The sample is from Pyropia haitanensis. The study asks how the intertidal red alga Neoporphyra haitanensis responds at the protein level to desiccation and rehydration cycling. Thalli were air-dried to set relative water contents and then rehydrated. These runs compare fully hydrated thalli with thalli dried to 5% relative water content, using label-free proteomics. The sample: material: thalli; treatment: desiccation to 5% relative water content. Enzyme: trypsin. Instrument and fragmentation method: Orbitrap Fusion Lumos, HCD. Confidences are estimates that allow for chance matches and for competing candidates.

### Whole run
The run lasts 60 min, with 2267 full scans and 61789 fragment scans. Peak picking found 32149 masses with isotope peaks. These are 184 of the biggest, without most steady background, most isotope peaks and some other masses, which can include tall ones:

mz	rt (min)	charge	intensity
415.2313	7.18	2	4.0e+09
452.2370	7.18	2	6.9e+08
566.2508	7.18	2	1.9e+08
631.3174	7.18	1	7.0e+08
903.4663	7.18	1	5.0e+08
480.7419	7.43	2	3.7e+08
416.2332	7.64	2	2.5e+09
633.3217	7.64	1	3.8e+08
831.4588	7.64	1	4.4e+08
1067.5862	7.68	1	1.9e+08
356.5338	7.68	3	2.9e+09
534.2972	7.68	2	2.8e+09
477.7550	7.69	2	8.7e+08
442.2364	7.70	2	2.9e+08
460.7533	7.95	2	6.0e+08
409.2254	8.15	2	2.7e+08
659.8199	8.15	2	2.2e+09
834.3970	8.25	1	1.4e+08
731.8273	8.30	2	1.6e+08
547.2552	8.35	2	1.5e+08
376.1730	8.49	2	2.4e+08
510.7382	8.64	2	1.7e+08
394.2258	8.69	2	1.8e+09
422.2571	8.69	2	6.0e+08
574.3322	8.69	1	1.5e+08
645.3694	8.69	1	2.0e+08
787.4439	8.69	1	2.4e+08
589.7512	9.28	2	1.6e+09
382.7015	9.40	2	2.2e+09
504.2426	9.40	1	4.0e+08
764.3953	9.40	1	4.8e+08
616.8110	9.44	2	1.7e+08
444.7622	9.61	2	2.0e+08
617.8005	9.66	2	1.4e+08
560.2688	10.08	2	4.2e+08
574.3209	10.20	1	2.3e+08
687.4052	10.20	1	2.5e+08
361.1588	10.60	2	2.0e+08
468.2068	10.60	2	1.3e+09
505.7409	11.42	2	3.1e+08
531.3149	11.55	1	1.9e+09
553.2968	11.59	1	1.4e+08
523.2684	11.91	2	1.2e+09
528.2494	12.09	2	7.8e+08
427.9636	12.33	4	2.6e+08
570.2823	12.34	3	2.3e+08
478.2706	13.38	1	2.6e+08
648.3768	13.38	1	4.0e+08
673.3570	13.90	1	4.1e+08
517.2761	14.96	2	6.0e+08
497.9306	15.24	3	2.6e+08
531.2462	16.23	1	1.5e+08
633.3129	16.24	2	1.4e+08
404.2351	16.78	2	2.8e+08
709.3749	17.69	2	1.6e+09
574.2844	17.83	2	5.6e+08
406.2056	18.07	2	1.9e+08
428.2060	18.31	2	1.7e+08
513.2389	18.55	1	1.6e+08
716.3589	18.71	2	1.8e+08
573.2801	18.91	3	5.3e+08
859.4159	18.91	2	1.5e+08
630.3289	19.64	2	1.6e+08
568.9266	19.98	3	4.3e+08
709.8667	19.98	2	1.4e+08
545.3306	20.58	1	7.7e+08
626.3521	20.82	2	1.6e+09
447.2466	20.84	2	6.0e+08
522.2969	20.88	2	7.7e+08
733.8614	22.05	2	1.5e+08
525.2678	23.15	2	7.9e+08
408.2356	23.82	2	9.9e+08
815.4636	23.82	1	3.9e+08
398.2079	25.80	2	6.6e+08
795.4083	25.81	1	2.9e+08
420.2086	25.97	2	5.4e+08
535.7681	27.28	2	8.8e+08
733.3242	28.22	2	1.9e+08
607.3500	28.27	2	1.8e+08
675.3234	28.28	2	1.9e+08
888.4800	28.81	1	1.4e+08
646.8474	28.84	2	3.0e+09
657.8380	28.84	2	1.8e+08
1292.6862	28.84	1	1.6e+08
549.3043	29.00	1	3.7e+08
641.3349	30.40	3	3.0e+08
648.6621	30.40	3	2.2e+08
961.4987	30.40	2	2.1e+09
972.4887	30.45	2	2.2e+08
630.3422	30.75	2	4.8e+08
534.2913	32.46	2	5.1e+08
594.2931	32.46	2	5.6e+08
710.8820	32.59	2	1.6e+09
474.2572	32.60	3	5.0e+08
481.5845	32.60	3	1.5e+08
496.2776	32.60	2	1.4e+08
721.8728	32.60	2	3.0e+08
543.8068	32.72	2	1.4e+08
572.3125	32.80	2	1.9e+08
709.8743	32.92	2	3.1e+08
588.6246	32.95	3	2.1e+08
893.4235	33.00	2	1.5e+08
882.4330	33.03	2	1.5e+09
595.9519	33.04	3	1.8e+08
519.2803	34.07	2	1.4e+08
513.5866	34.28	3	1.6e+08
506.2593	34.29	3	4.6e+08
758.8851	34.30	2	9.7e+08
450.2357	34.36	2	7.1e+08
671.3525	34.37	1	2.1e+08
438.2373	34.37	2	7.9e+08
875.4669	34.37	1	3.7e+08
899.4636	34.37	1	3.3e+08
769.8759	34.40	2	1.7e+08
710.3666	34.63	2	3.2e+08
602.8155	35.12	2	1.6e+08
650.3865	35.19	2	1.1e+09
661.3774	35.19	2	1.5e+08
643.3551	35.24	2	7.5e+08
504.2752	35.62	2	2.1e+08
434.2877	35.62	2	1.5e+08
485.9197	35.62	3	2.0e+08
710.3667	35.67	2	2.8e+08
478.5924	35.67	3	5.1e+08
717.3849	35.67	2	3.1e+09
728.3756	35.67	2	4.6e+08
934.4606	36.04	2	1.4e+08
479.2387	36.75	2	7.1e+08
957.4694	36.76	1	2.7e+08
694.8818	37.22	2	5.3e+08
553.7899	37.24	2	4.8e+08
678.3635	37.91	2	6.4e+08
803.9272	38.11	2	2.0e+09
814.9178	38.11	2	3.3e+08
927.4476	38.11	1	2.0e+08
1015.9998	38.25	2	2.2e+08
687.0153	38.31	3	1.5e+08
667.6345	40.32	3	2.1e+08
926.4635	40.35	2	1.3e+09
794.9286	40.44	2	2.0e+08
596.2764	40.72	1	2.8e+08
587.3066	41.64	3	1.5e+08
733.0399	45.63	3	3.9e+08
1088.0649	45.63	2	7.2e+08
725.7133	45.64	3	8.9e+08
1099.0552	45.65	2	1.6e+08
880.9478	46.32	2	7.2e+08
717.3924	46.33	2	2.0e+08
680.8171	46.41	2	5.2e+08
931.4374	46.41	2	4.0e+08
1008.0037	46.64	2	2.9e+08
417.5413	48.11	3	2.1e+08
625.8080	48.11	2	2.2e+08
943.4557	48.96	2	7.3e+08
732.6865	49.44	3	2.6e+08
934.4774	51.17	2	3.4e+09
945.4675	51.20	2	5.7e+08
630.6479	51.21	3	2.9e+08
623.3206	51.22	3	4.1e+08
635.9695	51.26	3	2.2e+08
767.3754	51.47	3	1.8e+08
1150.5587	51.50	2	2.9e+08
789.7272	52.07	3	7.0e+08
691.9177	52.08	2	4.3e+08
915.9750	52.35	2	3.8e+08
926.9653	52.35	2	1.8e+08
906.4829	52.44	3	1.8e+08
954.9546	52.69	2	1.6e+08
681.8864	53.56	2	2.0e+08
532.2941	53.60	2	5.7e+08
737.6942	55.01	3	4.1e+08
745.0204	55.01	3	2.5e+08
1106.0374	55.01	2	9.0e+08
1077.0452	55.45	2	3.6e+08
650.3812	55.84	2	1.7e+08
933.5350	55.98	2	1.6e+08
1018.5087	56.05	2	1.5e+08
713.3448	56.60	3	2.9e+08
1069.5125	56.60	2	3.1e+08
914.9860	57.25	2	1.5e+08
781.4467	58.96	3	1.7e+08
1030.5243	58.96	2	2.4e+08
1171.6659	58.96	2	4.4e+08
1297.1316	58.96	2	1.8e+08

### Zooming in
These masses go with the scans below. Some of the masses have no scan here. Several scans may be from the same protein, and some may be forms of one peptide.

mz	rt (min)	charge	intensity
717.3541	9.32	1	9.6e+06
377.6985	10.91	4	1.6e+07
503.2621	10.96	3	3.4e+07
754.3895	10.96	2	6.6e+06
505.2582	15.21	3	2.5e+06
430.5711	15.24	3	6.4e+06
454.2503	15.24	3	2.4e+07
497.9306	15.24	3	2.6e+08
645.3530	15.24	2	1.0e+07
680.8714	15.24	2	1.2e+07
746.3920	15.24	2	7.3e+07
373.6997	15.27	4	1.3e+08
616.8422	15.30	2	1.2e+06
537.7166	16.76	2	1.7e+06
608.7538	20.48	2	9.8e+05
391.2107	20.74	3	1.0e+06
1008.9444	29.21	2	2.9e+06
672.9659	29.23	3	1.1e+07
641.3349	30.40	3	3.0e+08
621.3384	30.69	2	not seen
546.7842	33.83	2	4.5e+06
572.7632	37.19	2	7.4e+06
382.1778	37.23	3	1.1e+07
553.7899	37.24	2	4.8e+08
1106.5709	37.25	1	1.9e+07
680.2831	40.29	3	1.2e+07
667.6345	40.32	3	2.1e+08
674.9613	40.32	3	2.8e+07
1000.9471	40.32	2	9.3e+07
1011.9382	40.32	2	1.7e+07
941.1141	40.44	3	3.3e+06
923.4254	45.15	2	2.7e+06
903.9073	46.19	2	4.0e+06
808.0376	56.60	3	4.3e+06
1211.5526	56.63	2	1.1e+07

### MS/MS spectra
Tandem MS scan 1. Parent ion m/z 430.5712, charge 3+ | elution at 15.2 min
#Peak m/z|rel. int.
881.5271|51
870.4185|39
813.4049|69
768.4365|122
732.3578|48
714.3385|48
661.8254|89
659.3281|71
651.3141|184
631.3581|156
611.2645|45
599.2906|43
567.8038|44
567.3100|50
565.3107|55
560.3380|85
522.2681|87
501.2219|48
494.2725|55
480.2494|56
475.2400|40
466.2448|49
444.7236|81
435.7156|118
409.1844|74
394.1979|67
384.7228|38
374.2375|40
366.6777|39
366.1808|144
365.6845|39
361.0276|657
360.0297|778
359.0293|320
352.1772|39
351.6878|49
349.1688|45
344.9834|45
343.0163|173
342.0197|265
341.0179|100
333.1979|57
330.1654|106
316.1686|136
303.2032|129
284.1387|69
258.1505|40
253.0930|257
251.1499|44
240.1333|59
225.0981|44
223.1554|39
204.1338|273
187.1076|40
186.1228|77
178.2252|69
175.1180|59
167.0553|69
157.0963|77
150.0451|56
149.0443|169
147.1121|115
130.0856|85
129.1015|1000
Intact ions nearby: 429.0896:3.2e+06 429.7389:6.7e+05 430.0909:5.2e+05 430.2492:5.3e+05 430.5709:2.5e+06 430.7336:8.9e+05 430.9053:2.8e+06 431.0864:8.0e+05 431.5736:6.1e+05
Ranked matches:
1) GVDHIHAGTVVGK	secure
From: Ribulose bisphosphate carboxylase large chain (rbcL, Q760R5, Pyropia haitanensis)
Labelled peaks: y1 147.1121, y2 204.1338, y3 303.2032, y6 560.3380, y8 768.4365, y8^2+ 384.7228, y9 881.5271, y11^2+ 567.3100, b2 157.0963, b4 409.1844, b5 522.2681, b6 659.3281, b6^2+ 330.1654, b7^2+ 365.6845, b8^2+ 394.1979, b9^2+ 444.7236, y1-17 130.0856, y2-18 186.1228, y2-17 187.1076, b9-18 870.4185, b9-18^2+ 435.7156, a2 129.1015, a5 494.2725, int DHI 366.1808

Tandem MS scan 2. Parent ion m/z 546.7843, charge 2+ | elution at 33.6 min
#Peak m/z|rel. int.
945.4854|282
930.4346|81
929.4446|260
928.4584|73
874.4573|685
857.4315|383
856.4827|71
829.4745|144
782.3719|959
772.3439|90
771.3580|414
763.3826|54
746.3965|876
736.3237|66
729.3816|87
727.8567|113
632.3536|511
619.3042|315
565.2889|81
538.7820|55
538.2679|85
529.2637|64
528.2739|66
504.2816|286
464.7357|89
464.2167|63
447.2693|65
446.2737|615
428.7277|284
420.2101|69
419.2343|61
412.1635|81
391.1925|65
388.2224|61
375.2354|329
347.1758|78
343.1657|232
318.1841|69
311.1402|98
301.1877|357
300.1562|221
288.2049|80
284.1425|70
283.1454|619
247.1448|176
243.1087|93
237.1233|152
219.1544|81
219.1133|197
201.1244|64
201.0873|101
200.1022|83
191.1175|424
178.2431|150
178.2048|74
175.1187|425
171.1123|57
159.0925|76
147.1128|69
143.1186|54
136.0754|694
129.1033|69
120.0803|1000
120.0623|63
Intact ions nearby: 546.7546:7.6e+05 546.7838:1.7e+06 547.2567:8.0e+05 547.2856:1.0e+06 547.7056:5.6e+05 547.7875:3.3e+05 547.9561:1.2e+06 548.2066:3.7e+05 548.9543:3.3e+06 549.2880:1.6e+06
Ranked matches:
1) FAQNWASLR	secure
From: Ribulose bisphosphate carboxylase large chain (rbcL, Q760R5, Pyropia haitanensis)
Labelled peaks: y1 175.1187, y2 288.2049, y3 375.2354, y4 446.2737, y5 632.3536, y6 746.3965, y7 874.4573, y8 945.4854, b2 219.1133, b3 347.1758, y7-17 857.4315, y7-18^2+ 428.7277, y8-17 928.4584, y8-17^2+ 464.7357, a2 191.1175, prec-17^2+ 538.2679, int AQ 200.1022, int SL 201.1244, int QN 243.1087, imm(F) 120.0803, imm(W) 159.0925

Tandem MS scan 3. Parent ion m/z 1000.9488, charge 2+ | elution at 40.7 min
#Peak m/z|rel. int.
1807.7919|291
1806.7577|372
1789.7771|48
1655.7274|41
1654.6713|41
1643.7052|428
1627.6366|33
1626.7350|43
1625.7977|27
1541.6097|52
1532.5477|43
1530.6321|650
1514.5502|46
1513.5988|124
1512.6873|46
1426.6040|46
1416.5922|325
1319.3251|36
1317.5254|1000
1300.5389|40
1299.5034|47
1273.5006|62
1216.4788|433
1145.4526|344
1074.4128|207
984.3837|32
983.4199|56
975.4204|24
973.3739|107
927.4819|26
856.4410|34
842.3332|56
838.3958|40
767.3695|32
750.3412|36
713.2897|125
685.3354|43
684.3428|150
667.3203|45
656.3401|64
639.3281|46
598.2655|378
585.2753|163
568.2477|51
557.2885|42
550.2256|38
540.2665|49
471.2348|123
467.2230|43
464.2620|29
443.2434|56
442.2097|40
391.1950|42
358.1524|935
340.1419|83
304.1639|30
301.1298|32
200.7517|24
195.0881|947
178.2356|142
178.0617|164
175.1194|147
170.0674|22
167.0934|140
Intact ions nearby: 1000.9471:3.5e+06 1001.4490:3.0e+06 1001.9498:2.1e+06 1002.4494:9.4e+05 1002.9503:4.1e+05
Ranked matches:
1) GHYLNVTAATMEDMYER	secure
From: Ribulose bisphosphate carboxylase large chain (rbcL, Q760R5, Pyropia haitanensis)
Labelled peaks: y1 175.1194, y2 304.1639, y3 467.2230, y4 598.2655, y5 713.2897, y6 842.3332, y7 973.3739, y8 1074.4128, y9 1145.4526, y10 1216.4788, y11 1317.5254, y12 1416.5922, y13 1530.6321, b2 195.0881, b3 358.1524, b4 471.2348, b5 585.2753, b6 684.3428, b8 856.4410, b9 927.4819, y11-17 1300.5389, y14-17 1626.7350, y15-17 1789.7771, b3-18 340.1419, b5-17 568.2477, b6-17 667.3203, b7-18 767.3695, a2 167.0934, int HY 301.1298, int YLN 391.1950

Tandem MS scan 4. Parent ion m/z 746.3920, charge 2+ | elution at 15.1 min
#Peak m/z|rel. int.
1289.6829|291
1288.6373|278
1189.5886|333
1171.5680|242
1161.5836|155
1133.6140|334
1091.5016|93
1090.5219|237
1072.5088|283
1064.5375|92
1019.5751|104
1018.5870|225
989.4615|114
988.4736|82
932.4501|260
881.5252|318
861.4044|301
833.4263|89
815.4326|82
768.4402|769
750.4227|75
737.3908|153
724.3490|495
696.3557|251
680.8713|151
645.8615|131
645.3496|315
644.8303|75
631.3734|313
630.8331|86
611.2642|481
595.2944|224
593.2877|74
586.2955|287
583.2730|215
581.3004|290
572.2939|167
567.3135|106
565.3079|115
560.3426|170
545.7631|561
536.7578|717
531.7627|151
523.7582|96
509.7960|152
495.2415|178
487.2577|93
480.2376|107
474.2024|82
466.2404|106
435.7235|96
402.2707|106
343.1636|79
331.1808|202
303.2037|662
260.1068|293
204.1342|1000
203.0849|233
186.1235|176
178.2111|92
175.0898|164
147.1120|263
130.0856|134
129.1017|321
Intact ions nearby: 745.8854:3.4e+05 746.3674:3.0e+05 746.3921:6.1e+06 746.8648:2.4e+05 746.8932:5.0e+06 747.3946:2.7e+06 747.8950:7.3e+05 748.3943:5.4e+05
Relative to scan 1, the neutral mass is about 202.08 Da heavier. The two peak together, so the shorter may have broken off the longer in the ion source. Shared peaks include scan 1's y1, y2, y3, y6, y8, y9 and y11^2+. Shifted by that mass, divided by the ion's charge: that scan's b4 to 611.2642 (b6 here), b5 to 724.3490 (b7 here), b6 to 861.4044 (b8 here), b8^2+ to 495.2415 (b10^2+ here), b9^2+ to 545.7631 (b11^2+ here).
Ranked matches:
1) MAGVDHIHAGTVVGK	secure
From: Ribulose bisphosphate carboxylase large chain (rbcL, Q760R5, Pyropia haitanensis)
Labelled peaks: y1 147.1120, y2 204.1342, y3 303.2037, y4 402.2707, y6 560.3426, y7 631.3734, y8 768.4402, y9 881.5252, y10 1018.5870, y10^2+ 509.7960, y11 1133.6140, y11^2+ 567.3135, y13 1289.6829, y13^2+ 645.3496, y14^2+ 680.8713, b2 203.0849, b3 260.1068, b5 474.2024, b6 611.2642, b7 724.3490, b8 861.4044, b9 932.4501, b10 989.4615, b10^2+ 495.2415, b11 1090.5219, b11^2+ 545.7631, b12 1189.5886, b12^2+ 595.2944, b13 1288.6373, b13^2+ 644.8303, y1-18 129.1017, y1-17 130.0856, y2-18 186.1235, y8-18 750.4227, b11-18 1072.5088, b11-18^2+ 536.7578, b12-18 1171.5680, b12-18^2+ 586.2955, a2 175.0898, a7 696.3557, a12 1161.5836, prec-18^2+ 737.3908, int AGVD 343.1636

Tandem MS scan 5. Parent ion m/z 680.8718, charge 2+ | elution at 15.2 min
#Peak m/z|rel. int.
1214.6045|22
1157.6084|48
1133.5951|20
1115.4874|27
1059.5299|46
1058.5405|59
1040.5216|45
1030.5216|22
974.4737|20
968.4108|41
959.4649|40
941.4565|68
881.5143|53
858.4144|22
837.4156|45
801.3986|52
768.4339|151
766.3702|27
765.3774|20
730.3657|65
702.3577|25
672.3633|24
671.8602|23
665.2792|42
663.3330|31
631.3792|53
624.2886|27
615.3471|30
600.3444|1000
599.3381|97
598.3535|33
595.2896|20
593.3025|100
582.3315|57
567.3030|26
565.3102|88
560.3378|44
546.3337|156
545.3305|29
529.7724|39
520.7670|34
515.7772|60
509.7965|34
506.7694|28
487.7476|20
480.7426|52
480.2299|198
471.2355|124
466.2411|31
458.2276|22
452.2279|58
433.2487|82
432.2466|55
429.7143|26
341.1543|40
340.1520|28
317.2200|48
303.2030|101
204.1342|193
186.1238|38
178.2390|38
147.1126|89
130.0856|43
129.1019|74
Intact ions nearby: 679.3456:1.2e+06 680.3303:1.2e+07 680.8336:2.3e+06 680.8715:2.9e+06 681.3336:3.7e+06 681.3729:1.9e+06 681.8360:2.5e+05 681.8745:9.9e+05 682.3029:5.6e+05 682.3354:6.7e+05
Compared with scan 1, the neutral mass is about 71.04 Da heavier. The two peak together, so the shorter may have broken off the longer in the ion source. Shared peaks include scan 1's y1, y2, y3, y6, y8, y9 and y11^2+. Shifted by that mass, divided by the ion's charge: scan 1's b5 to 593.3025 (b6 here), b6 to 730.3657 (b7 here), b8^2+ to 429.7143 (b9^2+ here), b9^2+ to 480.2299 (b10^2+ here).
Ranked matches:
1) AGVDHIHAGTVVGK	secure
From: Ribulose bisphosphate carboxylase large chain (rbcL, Q760R5, Pyropia haitanensis)
Labelled peaks: y1 147.1126, y2 204.1342, y3 303.2030, y6 560.3378, y7 631.3792, y8 768.4339, y9 881.5143, y10^2+ 509.7965, y11 1133.5951, y11^2+ 567.3030, b6 593.3025, b7 730.3657, b8 801.3986, b9 858.4144, b9^2+ 429.7143, b10 959.4649, b10^2+ 480.2299, b11 1058.5405, b11^2+ 529.7724, b12 1157.6084, b13 1214.6045, y1-18 129.1019, y1-17 130.0856, y2-18 186.1238, b10-18 941.4565, b10-18^2+ 471.2355, b11-18 1040.5216, b11-18^2+ 520.7670, a6 565.3102, prec-18^2+ 671.8602, prec-17^2+ 672.3633

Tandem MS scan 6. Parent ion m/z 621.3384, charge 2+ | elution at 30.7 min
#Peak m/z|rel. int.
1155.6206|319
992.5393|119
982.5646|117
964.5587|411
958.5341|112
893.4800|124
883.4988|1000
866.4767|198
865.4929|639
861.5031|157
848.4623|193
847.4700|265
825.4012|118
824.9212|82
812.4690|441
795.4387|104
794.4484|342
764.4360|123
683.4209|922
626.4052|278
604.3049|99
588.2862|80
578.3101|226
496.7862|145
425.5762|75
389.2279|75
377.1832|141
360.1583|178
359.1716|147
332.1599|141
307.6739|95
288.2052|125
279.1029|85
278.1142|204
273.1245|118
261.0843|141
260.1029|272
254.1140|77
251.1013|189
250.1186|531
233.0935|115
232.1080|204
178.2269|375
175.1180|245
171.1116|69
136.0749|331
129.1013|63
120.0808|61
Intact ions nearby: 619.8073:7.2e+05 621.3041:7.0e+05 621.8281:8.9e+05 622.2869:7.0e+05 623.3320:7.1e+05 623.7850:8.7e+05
Ranked matches: unassigned

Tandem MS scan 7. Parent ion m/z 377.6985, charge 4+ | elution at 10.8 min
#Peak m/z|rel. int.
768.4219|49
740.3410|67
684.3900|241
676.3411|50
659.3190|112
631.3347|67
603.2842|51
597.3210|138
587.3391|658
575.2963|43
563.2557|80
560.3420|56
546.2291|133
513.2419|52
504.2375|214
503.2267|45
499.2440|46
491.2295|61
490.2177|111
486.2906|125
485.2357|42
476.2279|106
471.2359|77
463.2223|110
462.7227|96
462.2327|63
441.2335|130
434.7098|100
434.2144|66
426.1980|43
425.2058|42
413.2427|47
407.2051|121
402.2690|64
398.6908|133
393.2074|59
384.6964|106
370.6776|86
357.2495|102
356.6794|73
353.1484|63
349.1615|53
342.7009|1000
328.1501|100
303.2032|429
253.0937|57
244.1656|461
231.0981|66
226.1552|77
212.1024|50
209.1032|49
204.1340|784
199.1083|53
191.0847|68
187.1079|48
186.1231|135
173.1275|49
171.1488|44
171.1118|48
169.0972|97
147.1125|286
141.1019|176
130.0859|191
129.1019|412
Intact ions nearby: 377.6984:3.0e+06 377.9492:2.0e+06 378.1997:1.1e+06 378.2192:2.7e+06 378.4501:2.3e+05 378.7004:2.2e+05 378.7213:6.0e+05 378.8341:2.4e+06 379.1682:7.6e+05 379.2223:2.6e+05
Against scan 4, the neutral mass is about 16.00 Da heavier. Recurring here: that scan's y1, y2, y3, y4, y6 and y8. Shifted by that mass, divided by the ion's charge: scan 4's b7 to 740.3410, b10^2+ to 503.2267, b12^2+ to 603.2842.
Ranked matches:
1) M[Oxidation]AGVDHIHAGTVVGK	probable
From: Ribulose bisphosphate carboxylase large chain (rbcL, Q760R5, Pyropia haitanensis)
Labelled peaks: y1 147.1125, y2 204.1340, y3 303.2032, y4 402.2690, y6 560.3420, y8 768.4219, b7 740.3410, b7^2+ 370.6776, b10^2+ 503.2267, b12^2+ 603.2842, y1-18 129.1019, y1-17 130.0859, y2-18 186.1231, y2-17 187.1079, y5-17 486.2906, b3-64 212.1024, b5-64 426.1980, b6-64 563.2557, b7-64 676.3411, a2 191.0847

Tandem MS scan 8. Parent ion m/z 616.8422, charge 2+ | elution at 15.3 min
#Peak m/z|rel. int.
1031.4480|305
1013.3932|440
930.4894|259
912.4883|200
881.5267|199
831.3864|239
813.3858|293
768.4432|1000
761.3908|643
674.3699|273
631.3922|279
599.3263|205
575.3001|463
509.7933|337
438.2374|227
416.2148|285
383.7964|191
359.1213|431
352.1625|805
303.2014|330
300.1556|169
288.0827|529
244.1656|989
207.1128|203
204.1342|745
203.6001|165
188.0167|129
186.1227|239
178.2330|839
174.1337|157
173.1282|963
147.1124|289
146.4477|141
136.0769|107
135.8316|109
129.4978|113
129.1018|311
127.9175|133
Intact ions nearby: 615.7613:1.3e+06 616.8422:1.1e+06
Against scan 1, this peptide measures about 57.02 Da lighter. Recurring here: scan 1's y1, y2, y3, y8 and y9. Moved by the same mass, divided by the ion's charge: that scan's b4 to 352.1625 (b3 here), b9^2+ to 416.2148 (b8^2+ here).
Ranked matches:
1) VDHIHAGTVVGK	secure
From: Ribulose bisphosphate carboxylase large chain (rbcL, Q760R5, Pyropia haitanensis)
Labelled peaks: y1 147.1124, y2 204.1342, y3 303.2014, y8 768.4432, y9 881.5267, y10^2+ 509.7933, b3 352.1625, b8^2+ 416.2148, b9 930.4894, y1-18 129.1018, y2-18 186.1227, b8-18 813.3858

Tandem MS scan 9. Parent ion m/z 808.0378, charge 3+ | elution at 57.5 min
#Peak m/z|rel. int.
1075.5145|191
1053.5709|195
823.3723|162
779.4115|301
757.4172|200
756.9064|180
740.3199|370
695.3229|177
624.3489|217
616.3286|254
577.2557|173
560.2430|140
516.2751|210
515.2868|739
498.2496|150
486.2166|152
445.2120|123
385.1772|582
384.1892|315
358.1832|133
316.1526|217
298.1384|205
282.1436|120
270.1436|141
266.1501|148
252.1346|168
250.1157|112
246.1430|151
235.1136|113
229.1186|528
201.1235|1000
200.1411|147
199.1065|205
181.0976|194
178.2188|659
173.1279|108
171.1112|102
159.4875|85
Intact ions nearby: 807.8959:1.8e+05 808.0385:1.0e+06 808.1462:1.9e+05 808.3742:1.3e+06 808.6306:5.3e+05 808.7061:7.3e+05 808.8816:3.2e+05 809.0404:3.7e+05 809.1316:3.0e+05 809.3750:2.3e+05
Ranked matches:
1) DISFNYTSTDTADFVETPTANI	probable
From: Ribulose bisphosphate carboxylase large chain (rbcL, Q760R5, Pyropia haitanensis)
Labelled peaks: y2 246.1430, y5 515.2868, y6 616.3286, b2 229.1186, b3 316.1526, b5 577.2557, b6 740.3199, y5-17 498.2496, b3-18 298.1384, b4-18 445.2120, b5-17 560.2430, b7-18 823.3723, a2 201.1235, int TP-28 171.1112, int TP-18 181.0976, int TP 199.1065, int PTA-18 252.1346, int PTA 270.1436, int PTAN 384.1892

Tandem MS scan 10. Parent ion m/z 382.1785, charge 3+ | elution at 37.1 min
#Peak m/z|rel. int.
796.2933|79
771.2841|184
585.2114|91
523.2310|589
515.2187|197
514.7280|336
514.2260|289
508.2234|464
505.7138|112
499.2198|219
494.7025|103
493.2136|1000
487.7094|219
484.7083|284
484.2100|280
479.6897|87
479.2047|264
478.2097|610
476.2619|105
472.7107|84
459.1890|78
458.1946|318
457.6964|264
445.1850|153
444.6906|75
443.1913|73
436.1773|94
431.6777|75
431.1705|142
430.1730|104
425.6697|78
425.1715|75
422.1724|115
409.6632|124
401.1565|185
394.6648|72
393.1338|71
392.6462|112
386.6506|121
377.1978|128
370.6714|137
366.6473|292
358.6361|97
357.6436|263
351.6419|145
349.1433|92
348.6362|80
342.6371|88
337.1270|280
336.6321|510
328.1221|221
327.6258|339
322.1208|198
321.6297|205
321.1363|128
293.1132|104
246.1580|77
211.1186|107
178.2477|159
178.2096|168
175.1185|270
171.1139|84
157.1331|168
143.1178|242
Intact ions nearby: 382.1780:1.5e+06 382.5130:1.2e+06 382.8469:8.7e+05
Ranked matches:
1) VALESMVMAR and a calcium ion in place of two protons (+37.947 Da), position not fixed by the fragments	probable
From: Ribulose bisphosphate carboxylase large chain (rbcL, Q760R5, Pyropia haitanensis)
Labelled peaks: y1 175.1185, y2 246.1580, y3 377.1978, y4 476.2619, y7^2+ 431.1705, y8^2+ 487.7094, y9^2+ 523.2310, b2 171.1139, y8-17^2+ 479.2047, y9-18^2+ 514.2260, a2 143.1178, y9-18^2+ iso1 514.7280

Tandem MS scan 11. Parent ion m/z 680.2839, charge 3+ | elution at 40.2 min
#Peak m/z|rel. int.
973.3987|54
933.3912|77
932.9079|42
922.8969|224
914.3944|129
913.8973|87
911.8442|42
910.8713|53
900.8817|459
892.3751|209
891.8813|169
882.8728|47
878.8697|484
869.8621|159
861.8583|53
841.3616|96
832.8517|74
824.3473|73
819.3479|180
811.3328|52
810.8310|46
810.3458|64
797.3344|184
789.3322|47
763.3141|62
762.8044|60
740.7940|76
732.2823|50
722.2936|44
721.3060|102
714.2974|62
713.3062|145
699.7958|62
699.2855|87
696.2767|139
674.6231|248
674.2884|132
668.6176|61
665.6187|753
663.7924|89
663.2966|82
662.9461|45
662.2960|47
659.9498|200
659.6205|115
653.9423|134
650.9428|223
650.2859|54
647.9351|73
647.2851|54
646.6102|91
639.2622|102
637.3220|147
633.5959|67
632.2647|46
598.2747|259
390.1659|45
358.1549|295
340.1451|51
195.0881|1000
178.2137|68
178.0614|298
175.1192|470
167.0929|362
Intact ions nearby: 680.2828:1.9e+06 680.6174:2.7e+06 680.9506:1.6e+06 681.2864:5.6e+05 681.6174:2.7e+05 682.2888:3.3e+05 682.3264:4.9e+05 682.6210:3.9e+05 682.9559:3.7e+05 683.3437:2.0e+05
Ranked matches: no confident match

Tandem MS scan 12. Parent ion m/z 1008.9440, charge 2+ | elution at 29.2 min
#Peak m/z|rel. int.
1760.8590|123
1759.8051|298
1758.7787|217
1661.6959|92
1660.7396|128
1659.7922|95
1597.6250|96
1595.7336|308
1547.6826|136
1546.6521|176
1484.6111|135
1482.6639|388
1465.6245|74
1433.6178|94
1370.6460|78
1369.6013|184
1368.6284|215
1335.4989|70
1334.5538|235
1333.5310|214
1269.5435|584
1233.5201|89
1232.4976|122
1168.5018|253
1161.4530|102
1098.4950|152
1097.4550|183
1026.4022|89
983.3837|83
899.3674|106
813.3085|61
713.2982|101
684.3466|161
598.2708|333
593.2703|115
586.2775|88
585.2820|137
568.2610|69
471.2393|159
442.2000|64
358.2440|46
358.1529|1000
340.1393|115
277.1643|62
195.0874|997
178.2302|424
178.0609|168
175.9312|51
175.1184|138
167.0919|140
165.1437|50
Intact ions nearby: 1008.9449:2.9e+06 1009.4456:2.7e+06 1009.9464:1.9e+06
Compared with scan 3, the neutral mass is about 15.99 Da heavier. Recurring here: scan 3's b2, b3, b4, b5, b6, y1, y4 and y5. Shifted by that mass: that scan's y9 to 1161.4530, y11 to 1333.5310, y13 to 1546.6521.
Ranked matches:
1) GHYLNVTAATM[Oxidation]EDMYER	secure
From: Ribulose bisphosphate carboxylase large chain (rbcL, Q760R5, Pyropia haitanensis)
Labelled peaks: y1 175.1184, y4 598.2708, y5 713.2982, y9 1161.4530, y10 1232.4976, y11 1333.5310, y13 1546.6521, b2 195.0874, b3 358.1529, b4 471.2393, b5 585.2820, b6 684.3466, y9-64 1097.4550, y10-64 1168.5018, y11-64 1269.5435, y13-64 1482.6639, y14-64 1595.7336, b3-18 340.1393, b5-17 568.2610, a2 167.0919

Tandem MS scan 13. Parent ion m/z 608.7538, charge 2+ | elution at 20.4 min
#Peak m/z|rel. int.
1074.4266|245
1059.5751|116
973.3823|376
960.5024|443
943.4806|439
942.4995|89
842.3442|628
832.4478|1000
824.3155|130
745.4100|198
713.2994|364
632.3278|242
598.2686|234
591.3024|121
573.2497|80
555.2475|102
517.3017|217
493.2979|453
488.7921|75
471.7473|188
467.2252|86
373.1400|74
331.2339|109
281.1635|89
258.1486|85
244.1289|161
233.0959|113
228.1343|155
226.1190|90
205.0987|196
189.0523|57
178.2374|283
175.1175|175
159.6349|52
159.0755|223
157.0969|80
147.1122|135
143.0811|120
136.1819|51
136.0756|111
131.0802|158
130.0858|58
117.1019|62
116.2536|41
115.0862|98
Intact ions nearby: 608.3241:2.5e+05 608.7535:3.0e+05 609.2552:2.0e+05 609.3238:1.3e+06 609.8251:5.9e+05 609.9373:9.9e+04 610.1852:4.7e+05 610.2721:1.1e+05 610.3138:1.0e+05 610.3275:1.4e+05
Compared with scan 3, this peptide measures about 784.39 Da lighter. The peaks in common include scan 3's y1, y3, y4, y5, y6, y7 and y8.
Ranked matches:
1) AATMEDMYER	secure
From: Ribulose bisphosphate carboxylase large chain (rbcL, Q760R5, Pyropia haitanensis)
Labelled peaks: y1 175.1175, y3 467.2252, y4 598.2686, y5 713.2994, y6 842.3442, y7 973.3823, y8 1074.4266, b2 143.0811, b3 244.1289, y6-18 824.3155, b3-18 226.1190, a2 115.0862, imm(Y) 136.0756

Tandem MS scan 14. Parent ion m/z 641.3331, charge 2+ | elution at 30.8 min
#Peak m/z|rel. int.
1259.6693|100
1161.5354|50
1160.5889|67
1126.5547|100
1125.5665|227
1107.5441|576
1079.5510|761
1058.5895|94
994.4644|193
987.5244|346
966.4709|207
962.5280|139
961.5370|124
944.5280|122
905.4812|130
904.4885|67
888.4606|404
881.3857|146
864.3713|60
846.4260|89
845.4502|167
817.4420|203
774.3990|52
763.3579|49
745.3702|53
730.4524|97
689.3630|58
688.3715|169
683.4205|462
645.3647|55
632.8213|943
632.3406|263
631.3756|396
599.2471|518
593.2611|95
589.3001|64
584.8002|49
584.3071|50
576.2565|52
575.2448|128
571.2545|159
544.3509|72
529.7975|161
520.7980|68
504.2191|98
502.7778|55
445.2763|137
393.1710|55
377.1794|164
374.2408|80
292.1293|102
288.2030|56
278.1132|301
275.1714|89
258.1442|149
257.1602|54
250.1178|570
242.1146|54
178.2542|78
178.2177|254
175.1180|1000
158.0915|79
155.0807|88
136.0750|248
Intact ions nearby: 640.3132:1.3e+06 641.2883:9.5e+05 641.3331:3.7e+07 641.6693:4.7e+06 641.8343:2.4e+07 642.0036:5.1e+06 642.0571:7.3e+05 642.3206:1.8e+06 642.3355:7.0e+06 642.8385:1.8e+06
Ranked matches:
1) NYVAEGPQILR with a sodium ion in place of a proton (+21.982 Da) (unlocalised)	probable
From: Ribulose bisphosphate carboxylase large chain (rbcL, Q760R5, Pyropia haitanensis)
Labelled peaks: y1 175.1180, y2 288.2030, y6 683.4205, y8 905.4812, y9^2+ 502.7778, y10^2+ 584.3071, b2 278.1132, b3 377.1794, b5 599.2471, b8 881.3857, b9 994.4644, b10 1107.5441, y1-17 158.0915, y8-17 888.4606, y9-17 987.5244, a2 250.1178, a9 966.4709, a10 1079.5510, prec-17^2+ 632.8213, int GP 155.0807, imm(Y) 136.0750

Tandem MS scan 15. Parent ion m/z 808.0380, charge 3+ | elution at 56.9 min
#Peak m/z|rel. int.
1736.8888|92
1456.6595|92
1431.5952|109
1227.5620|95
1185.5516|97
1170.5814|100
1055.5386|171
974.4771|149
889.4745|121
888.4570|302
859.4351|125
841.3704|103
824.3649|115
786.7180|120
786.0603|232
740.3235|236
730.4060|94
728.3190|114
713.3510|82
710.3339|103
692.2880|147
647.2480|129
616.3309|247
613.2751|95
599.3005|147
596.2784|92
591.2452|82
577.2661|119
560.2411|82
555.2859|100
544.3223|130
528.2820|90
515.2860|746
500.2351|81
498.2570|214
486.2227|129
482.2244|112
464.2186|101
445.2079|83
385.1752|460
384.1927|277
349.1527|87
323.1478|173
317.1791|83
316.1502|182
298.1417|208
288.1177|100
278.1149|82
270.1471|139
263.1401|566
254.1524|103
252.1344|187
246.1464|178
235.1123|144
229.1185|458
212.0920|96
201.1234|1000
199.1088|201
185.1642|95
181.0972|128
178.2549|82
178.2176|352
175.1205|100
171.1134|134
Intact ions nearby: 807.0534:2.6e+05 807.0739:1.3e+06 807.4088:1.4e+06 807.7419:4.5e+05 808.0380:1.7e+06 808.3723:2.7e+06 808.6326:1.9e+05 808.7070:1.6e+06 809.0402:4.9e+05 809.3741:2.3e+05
Same precursor as scan 9. Shared peaks include that scan's b2, b3, b5, b6, y2, y5 and y6.
Ranked matches:
1) DISFNYTSTDTADFVETPTANI	probable
From: Ribulose bisphosphate carboxylase large chain (rbcL, Q760R5, Pyropia haitanensis)
Labelled peaks: y2 246.1464, y3 317.1791, y5 515.2860, y6 616.3309, b2 229.1185, b3 316.1502, b5 577.2661, b6 740.3235, b7 841.3704, b13 1431.5952, y5-17 498.2570, y6-17 599.3005, y9-17 974.4771, b3-18 298.1417, b4-18 445.2079, b5-17 560.2411, a2 201.1234, int PTA-18 252.1344, int PTA 270.1471, int DTA 288.1177, int SFN 349.1527

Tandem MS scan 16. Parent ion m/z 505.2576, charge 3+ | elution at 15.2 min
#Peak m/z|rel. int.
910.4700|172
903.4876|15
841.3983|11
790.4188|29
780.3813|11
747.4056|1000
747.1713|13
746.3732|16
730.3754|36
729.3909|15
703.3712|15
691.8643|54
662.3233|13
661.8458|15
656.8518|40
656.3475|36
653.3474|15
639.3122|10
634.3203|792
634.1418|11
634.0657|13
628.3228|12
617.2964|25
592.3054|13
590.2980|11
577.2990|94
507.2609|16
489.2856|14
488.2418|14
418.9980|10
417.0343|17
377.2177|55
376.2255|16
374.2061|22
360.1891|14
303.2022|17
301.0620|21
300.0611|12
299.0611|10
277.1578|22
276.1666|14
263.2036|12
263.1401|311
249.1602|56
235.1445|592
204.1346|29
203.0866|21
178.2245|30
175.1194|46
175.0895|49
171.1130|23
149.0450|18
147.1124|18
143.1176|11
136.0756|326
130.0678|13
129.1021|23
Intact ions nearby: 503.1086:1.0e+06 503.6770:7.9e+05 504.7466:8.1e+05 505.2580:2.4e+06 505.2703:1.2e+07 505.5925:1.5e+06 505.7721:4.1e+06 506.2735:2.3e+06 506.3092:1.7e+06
Ranked matches: no reliable match

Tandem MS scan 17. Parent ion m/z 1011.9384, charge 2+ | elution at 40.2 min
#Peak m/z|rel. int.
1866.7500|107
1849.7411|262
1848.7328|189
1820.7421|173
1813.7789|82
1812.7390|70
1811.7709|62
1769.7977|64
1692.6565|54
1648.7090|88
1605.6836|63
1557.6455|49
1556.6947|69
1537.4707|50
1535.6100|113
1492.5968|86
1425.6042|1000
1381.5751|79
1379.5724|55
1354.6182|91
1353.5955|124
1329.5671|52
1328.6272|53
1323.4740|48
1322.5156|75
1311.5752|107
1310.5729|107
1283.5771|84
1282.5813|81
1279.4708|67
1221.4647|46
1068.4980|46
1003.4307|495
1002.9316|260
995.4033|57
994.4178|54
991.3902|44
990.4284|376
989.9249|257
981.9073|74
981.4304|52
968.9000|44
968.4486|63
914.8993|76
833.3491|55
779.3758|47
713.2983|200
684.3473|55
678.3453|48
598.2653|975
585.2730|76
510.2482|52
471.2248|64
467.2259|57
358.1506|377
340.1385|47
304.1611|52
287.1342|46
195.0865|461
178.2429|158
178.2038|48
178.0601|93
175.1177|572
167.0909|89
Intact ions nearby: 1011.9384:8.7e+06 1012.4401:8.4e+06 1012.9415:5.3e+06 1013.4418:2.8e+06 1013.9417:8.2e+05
Against scan 3, the neutral mass is about 21.98 Da heavier. The peaks in common include scan 3's b3, b5, b6, y1, y2, y3, y4 and y5.
Ranked matches:
1) GHYLNVTAATMEDMYER with a sodium ion in place of a proton (+21.982 Da) (unlocalised)	probable
From: Ribulose bisphosphate carboxylase large chain (rbcL, Q760R5, Pyropia haitanensis)
Labelled peaks: y1 175.1177, y2 304.1611, y3 467.2259, y4 598.2653, y5 713.2983, y14^2+ 833.3491, y15^2+ 914.8993, b2 195.0865, b3 358.1506, b5 585.2730, b6 684.3473, b12 1310.5729, b13 1425.6042, b16 1848.7328, y2-17 287.1342, y10-17 1221.4647, y11-17 1322.5156, y13-17 1535.6100, y14-17 1648.7090, y15-17 1811.7709, b3-18 340.1385, a2 167.0909, a12 1282.5813, prec-18^2+ 1002.9316, prec-17^2+ 1003.4307, a12 iso1 1283.5771, b12 iso1 1311.5752, b16 iso1 1849.7411

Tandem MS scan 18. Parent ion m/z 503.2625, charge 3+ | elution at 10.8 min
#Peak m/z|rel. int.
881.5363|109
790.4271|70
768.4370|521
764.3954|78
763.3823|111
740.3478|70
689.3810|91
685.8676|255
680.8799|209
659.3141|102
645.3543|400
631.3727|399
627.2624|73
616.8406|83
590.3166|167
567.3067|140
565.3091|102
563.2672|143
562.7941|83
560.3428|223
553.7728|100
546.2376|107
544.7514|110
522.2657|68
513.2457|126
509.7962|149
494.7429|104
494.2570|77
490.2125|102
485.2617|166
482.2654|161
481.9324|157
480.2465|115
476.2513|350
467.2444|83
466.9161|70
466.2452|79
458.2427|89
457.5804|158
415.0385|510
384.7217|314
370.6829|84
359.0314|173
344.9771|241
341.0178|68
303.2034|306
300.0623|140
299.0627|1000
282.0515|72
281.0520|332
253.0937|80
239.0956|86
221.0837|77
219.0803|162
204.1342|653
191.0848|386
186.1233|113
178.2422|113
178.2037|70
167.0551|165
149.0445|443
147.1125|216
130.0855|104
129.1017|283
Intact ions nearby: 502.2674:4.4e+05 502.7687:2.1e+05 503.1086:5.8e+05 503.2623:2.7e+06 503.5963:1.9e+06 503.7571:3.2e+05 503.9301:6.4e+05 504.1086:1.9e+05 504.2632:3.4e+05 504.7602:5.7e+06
The same neutral mass as scan 7, in a different charge state and at about the same time. The peaks in common include that scan's b7, y1, y2, y3, y6 and y8.
Ranked matches:
1) M[Oxidation]AGVDHIHAGTVVGK	secure
From: Ribulose bisphosphate carboxylase large chain (rbcL, Q760R5, Pyropia haitanensis)
Labelled peaks: y1 147.1125, y2 204.1342, y3 303.2034, y6 560.3428, y7 631.3727, y8 768.4370, y8^2+ 384.7217, y9 881.5363, y10^2+ 509.7962, y11^2+ 567.3067, y12^2+ 616.8406, y13^2+ 645.3543, y14^2+ 680.8799, b2 219.0803, b6 627.2624, b7 740.3478, y1-18 129.1017, y1-17 130.0855, y2-18 186.1233, b11-18^2+ 544.7514, a2 191.0848, prec-64^3+ 481.9324, prec-64^3+ iso1 482.2654

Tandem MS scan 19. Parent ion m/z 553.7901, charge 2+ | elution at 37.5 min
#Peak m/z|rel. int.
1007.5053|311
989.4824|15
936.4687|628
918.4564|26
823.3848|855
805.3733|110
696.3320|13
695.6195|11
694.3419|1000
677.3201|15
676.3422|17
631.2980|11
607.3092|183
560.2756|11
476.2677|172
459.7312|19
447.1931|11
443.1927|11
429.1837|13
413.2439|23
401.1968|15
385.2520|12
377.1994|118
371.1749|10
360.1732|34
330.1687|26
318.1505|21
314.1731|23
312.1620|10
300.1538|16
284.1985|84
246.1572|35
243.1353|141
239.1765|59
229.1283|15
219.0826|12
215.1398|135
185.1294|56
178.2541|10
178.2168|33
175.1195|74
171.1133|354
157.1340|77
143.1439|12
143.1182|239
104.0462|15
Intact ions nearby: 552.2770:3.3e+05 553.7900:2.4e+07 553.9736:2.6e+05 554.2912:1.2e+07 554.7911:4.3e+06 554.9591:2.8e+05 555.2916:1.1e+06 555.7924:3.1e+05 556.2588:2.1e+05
Against scan 10, this peptide measures about 37.95 Da lighter. Shared peaks include scan 10's b2, y1, y2, y3 and y4.
Ranked matches:
1) VALESMVMAR	secure
From: Ribulose bisphosphate carboxylase large chain (rbcL, Q760R5, Pyropia haitanensis)
Labelled peaks: y1 175.1195, y2 246.1572, y3 377.1994, y4 476.2677, y5 607.3092, y6 694.3419, y7 823.3848, y8 936.4687, y9 1007.5053, b2 171.1133, b3 284.1985, b4 413.2439, y2-17 229.1283, y3-17 360.1732, y6-17 677.3201, y7-18 805.3733, y8-18 918.4564, y8-18^2+ 459.7312, a2 143.1182, int AL-28 157.1340, int AL 185.1294, int LE-28 215.1398, int SM 219.0826, int LE 243.1353, int ALE 314.1731, int SMV 318.1505, int LES 330.1687, int ESMV 447.1931

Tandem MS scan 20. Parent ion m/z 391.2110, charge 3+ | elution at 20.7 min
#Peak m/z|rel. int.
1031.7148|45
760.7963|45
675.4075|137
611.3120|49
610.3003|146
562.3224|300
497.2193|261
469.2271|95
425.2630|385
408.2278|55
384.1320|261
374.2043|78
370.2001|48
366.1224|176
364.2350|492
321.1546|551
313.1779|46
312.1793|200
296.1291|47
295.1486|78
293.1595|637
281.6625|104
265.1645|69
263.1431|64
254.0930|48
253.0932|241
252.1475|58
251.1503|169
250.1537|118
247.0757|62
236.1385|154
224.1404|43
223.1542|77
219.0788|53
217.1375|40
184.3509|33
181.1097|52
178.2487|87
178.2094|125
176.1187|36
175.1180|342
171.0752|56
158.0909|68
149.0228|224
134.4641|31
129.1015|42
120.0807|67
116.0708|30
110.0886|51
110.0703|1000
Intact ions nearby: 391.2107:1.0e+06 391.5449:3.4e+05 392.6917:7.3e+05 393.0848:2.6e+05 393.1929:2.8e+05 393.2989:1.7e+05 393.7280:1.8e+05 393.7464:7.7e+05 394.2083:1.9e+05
Ranked matches:
1) HDMILHLHR	secure
From: Ribulose bisphosphate carboxylase large chain (rbcL, Q760R5, Pyropia haitanensis)
Labelled peaks: y1 175.1180, y2 312.1793, y3 425.2630, y4 562.3224, y4^2+ 281.6625, y5 675.4075, b2 253.0932, b3 384.1320, b4 497.2193, b5 610.3003, y1-17 158.0909, y2-17 295.1486, y3-17 408.2278, b3-18 366.1224, a4 469.2271, int DM-28 219.0788, int LH-28 223.1542, int DM 247.0757, int LH 251.1503, int ILH 364.2350, imm(H) 110.0703

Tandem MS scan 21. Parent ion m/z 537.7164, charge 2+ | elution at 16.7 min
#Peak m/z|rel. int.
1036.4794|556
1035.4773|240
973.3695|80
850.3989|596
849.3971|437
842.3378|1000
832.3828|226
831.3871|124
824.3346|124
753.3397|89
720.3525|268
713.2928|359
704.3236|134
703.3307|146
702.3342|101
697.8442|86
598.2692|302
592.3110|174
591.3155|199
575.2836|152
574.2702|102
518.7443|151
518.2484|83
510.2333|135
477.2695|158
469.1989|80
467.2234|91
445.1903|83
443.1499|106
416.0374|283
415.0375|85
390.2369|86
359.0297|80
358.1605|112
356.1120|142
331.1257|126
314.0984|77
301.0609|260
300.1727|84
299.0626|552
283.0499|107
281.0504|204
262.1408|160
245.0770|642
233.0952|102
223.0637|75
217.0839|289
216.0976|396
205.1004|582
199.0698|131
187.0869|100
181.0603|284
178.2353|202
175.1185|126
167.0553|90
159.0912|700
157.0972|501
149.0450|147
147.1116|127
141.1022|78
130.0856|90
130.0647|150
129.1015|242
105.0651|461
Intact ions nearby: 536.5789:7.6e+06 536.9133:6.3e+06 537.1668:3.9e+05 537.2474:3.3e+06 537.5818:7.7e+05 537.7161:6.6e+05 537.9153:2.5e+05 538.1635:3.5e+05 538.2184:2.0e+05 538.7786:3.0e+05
Compared with scan 13, the neutral mass is about 142.07 Da lighter. Recurring here: scan 13's y1, y3, y4, y5, y6 and y7.
Ranked matches:
1) TMEDMYER	secure
From: Ribulose bisphosphate carboxylase large chain (rbcL, Q760R5, Pyropia haitanensis)
Labelled peaks: y1 175.1185, y3 467.2234, y4 598.2692, y5 713.2928, y6 842.3378, y7 973.3695, b2 233.0952, y6-18 824.3346, a2 205.1004

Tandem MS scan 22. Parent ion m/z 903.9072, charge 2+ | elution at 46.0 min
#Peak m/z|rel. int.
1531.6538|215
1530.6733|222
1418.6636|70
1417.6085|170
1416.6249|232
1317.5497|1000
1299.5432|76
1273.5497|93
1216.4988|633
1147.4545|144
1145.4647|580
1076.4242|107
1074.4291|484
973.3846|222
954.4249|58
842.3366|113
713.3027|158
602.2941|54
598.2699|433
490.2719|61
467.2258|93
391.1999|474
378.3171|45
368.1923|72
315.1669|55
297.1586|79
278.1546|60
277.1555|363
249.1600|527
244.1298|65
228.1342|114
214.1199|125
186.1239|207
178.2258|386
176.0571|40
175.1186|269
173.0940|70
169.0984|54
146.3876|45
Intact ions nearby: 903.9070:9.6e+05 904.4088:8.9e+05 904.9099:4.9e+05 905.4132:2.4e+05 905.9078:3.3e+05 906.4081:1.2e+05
Compared with scan 3, this peptide measures about 194.08 Da lighter. The peaks in common include scan 3's y4, y5, y6, y7, y8, y9, y10 and y11. Moved by the same mass: that scan's b4 to 277.1555 (b2 here), b5 to 391.1999 (b3 here), b6 to 490.2719 (b4 here).
Ranked matches:
1) YLNVTAATMEDMYER	secure
From: Ribulose bisphosphate carboxylase large chain (rbcL, Q760R5, Pyropia haitanensis)
Labelled peaks: y1 175.1186, y3 467.2258, y4 598.2699, y5 713.3027, y6 842.3366, y7 973.3846, y8 1074.4291, y9 1145.4647, y10 1216.4988, y11 1317.5497, y12 1416.6249, y13 1530.6733, b2 277.1555, b3 391.1999, b4 490.2719, y11-18 1299.5432, a2 249.1600, int TA 173.0940, int NV-28 186.1239, int NV 214.1199, int LN 228.1342, int TAA 244.1298, int NVT-18 297.1586, int NVT 315.1669

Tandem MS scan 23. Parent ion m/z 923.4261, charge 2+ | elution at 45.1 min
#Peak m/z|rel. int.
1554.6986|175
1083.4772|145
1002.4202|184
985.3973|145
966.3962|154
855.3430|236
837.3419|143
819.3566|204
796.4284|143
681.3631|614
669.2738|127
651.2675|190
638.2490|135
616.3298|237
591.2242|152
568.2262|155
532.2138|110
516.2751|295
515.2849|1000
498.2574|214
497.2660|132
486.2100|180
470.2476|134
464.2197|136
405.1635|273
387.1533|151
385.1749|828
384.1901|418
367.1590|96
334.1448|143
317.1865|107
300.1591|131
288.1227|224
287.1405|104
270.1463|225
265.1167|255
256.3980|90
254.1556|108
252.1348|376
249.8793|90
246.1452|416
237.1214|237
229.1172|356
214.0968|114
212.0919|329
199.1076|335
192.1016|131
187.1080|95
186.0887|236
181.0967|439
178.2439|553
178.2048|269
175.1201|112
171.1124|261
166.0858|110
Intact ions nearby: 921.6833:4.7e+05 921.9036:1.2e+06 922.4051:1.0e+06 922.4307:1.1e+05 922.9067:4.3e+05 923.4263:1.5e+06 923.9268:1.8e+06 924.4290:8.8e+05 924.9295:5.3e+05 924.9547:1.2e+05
Against scan 9, the neutral mass is about 576.25 Da lighter. The peaks in common include that scan's y2, y5 and y6.
Ranked matches:
1) YTSTDTADFVETPTANI	secure
From: Ribulose bisphosphate carboxylase large chain (rbcL, Q760R5, Pyropia haitanensis)
Labelled peaks: y2 246.1452, y3 317.1865, y5 515.2849, y6 616.3298, b2 265.1167, b5 568.2262, b6 669.2738, b8 855.3430, b9 1002.4202, y2-17 229.1172, y3-17 300.1591, y5-18 497.2660, y5-17 498.2574, b3-18 334.1448, b6-18 651.2675, b8-18 837.3419, b10-18 1083.4772, a2 237.1214, int PTA-18 252.1348, int PTA 270.1463, int PTAN 384.1901, int TSTD 405.1635

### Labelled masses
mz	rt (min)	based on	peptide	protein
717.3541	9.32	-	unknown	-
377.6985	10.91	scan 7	M[Oxidation]AGVDHIHAGTVVGK	rbcL
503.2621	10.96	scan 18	M[Oxidation]AGVDHIHAGTVVGK	rbcL
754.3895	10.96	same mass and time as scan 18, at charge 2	M[Oxidation]AGVDHIHAGTVVGK	rbcL
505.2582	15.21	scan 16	unknown	-
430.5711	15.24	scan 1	GVDHIHAGTVVGK	rbcL
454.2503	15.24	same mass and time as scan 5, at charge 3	AGVDHIHAGTVVGK	rbcL
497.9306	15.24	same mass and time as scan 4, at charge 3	MAGVDHIHAGTVVGK	rbcL
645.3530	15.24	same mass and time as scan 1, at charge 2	GVDHIHAGTVVGK	rbcL
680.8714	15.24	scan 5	AGVDHIHAGTVVGK	rbcL
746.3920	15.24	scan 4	MAGVDHIHAGTVVGK	rbcL
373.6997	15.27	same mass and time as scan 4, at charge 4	MAGVDHIHAGTVVGK	rbcL
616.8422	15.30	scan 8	VDHIHAGTVVGK	rbcL
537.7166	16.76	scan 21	TMEDMYER	rbcL
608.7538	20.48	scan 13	AATMEDMYER	rbcL
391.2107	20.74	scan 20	HDMILHLHR	rbcL
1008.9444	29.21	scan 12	GHYLNVTAATM[Oxidation]EDMYER	rbcL
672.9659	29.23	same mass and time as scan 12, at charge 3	GHYLNVTAATM[Oxidation]EDMYER	rbcL
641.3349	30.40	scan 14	NYVAEGPQILR with a sodium ion in place of a proton (+21.982 Da) (unlocalised)	rbcL
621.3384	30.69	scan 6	unknown	-
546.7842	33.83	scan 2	FAQNWASLR	rbcL
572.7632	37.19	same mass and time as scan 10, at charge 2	VALESMVMAR plus a calcium ion in place of two protons (+37.947 Da), site not determined	rbcL
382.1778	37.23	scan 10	VALESMVMAR with a calcium ion in place of two protons (+37.947 Da); the site is not settled	rbcL
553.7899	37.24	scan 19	VALESMVMAR	rbcL
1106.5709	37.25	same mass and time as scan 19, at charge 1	VALESMVMAR	rbcL
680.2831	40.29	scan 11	unknown	-
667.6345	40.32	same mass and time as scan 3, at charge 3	GHYLNVTAATMEDMYER	rbcL
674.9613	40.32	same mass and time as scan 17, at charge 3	GHYLNVTAATMEDMYER with a sodium ion in place of a proton (+21.982 Da); the site is not settled	rbcL
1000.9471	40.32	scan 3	GHYLNVTAATMEDMYER	rbcL
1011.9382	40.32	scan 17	GHYLNVTAATMEDMYER plus a sodium ion in place of a proton (+21.982 Da), site not determined	rbcL
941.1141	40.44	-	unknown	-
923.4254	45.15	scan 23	YTSTDTADFVETPTANI	rbcL
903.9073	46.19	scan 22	YLNVTAATMEDMYER	rbcL
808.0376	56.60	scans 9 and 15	DISFNYTSTDTADFVETPTANI	rbcL
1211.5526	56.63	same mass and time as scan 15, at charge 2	DISFNYTSTDTADFVETPTANI	rbcL

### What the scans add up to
- Scans 1, 2, 3, 4, 5, 7, 8, 9, 10, 12, 13, 14, 15, 17, 18, 19, 20, 21, 22 and 23: 14 peptides of Ribulose bisphosphate carboxylase large chain (rbcL, Q760R5, Pyropia haitanensis). These scans cover residues 241-257, 290-298, 323-337, 367-375, 425-434, 439-449 and 467-488 of its 488 residues.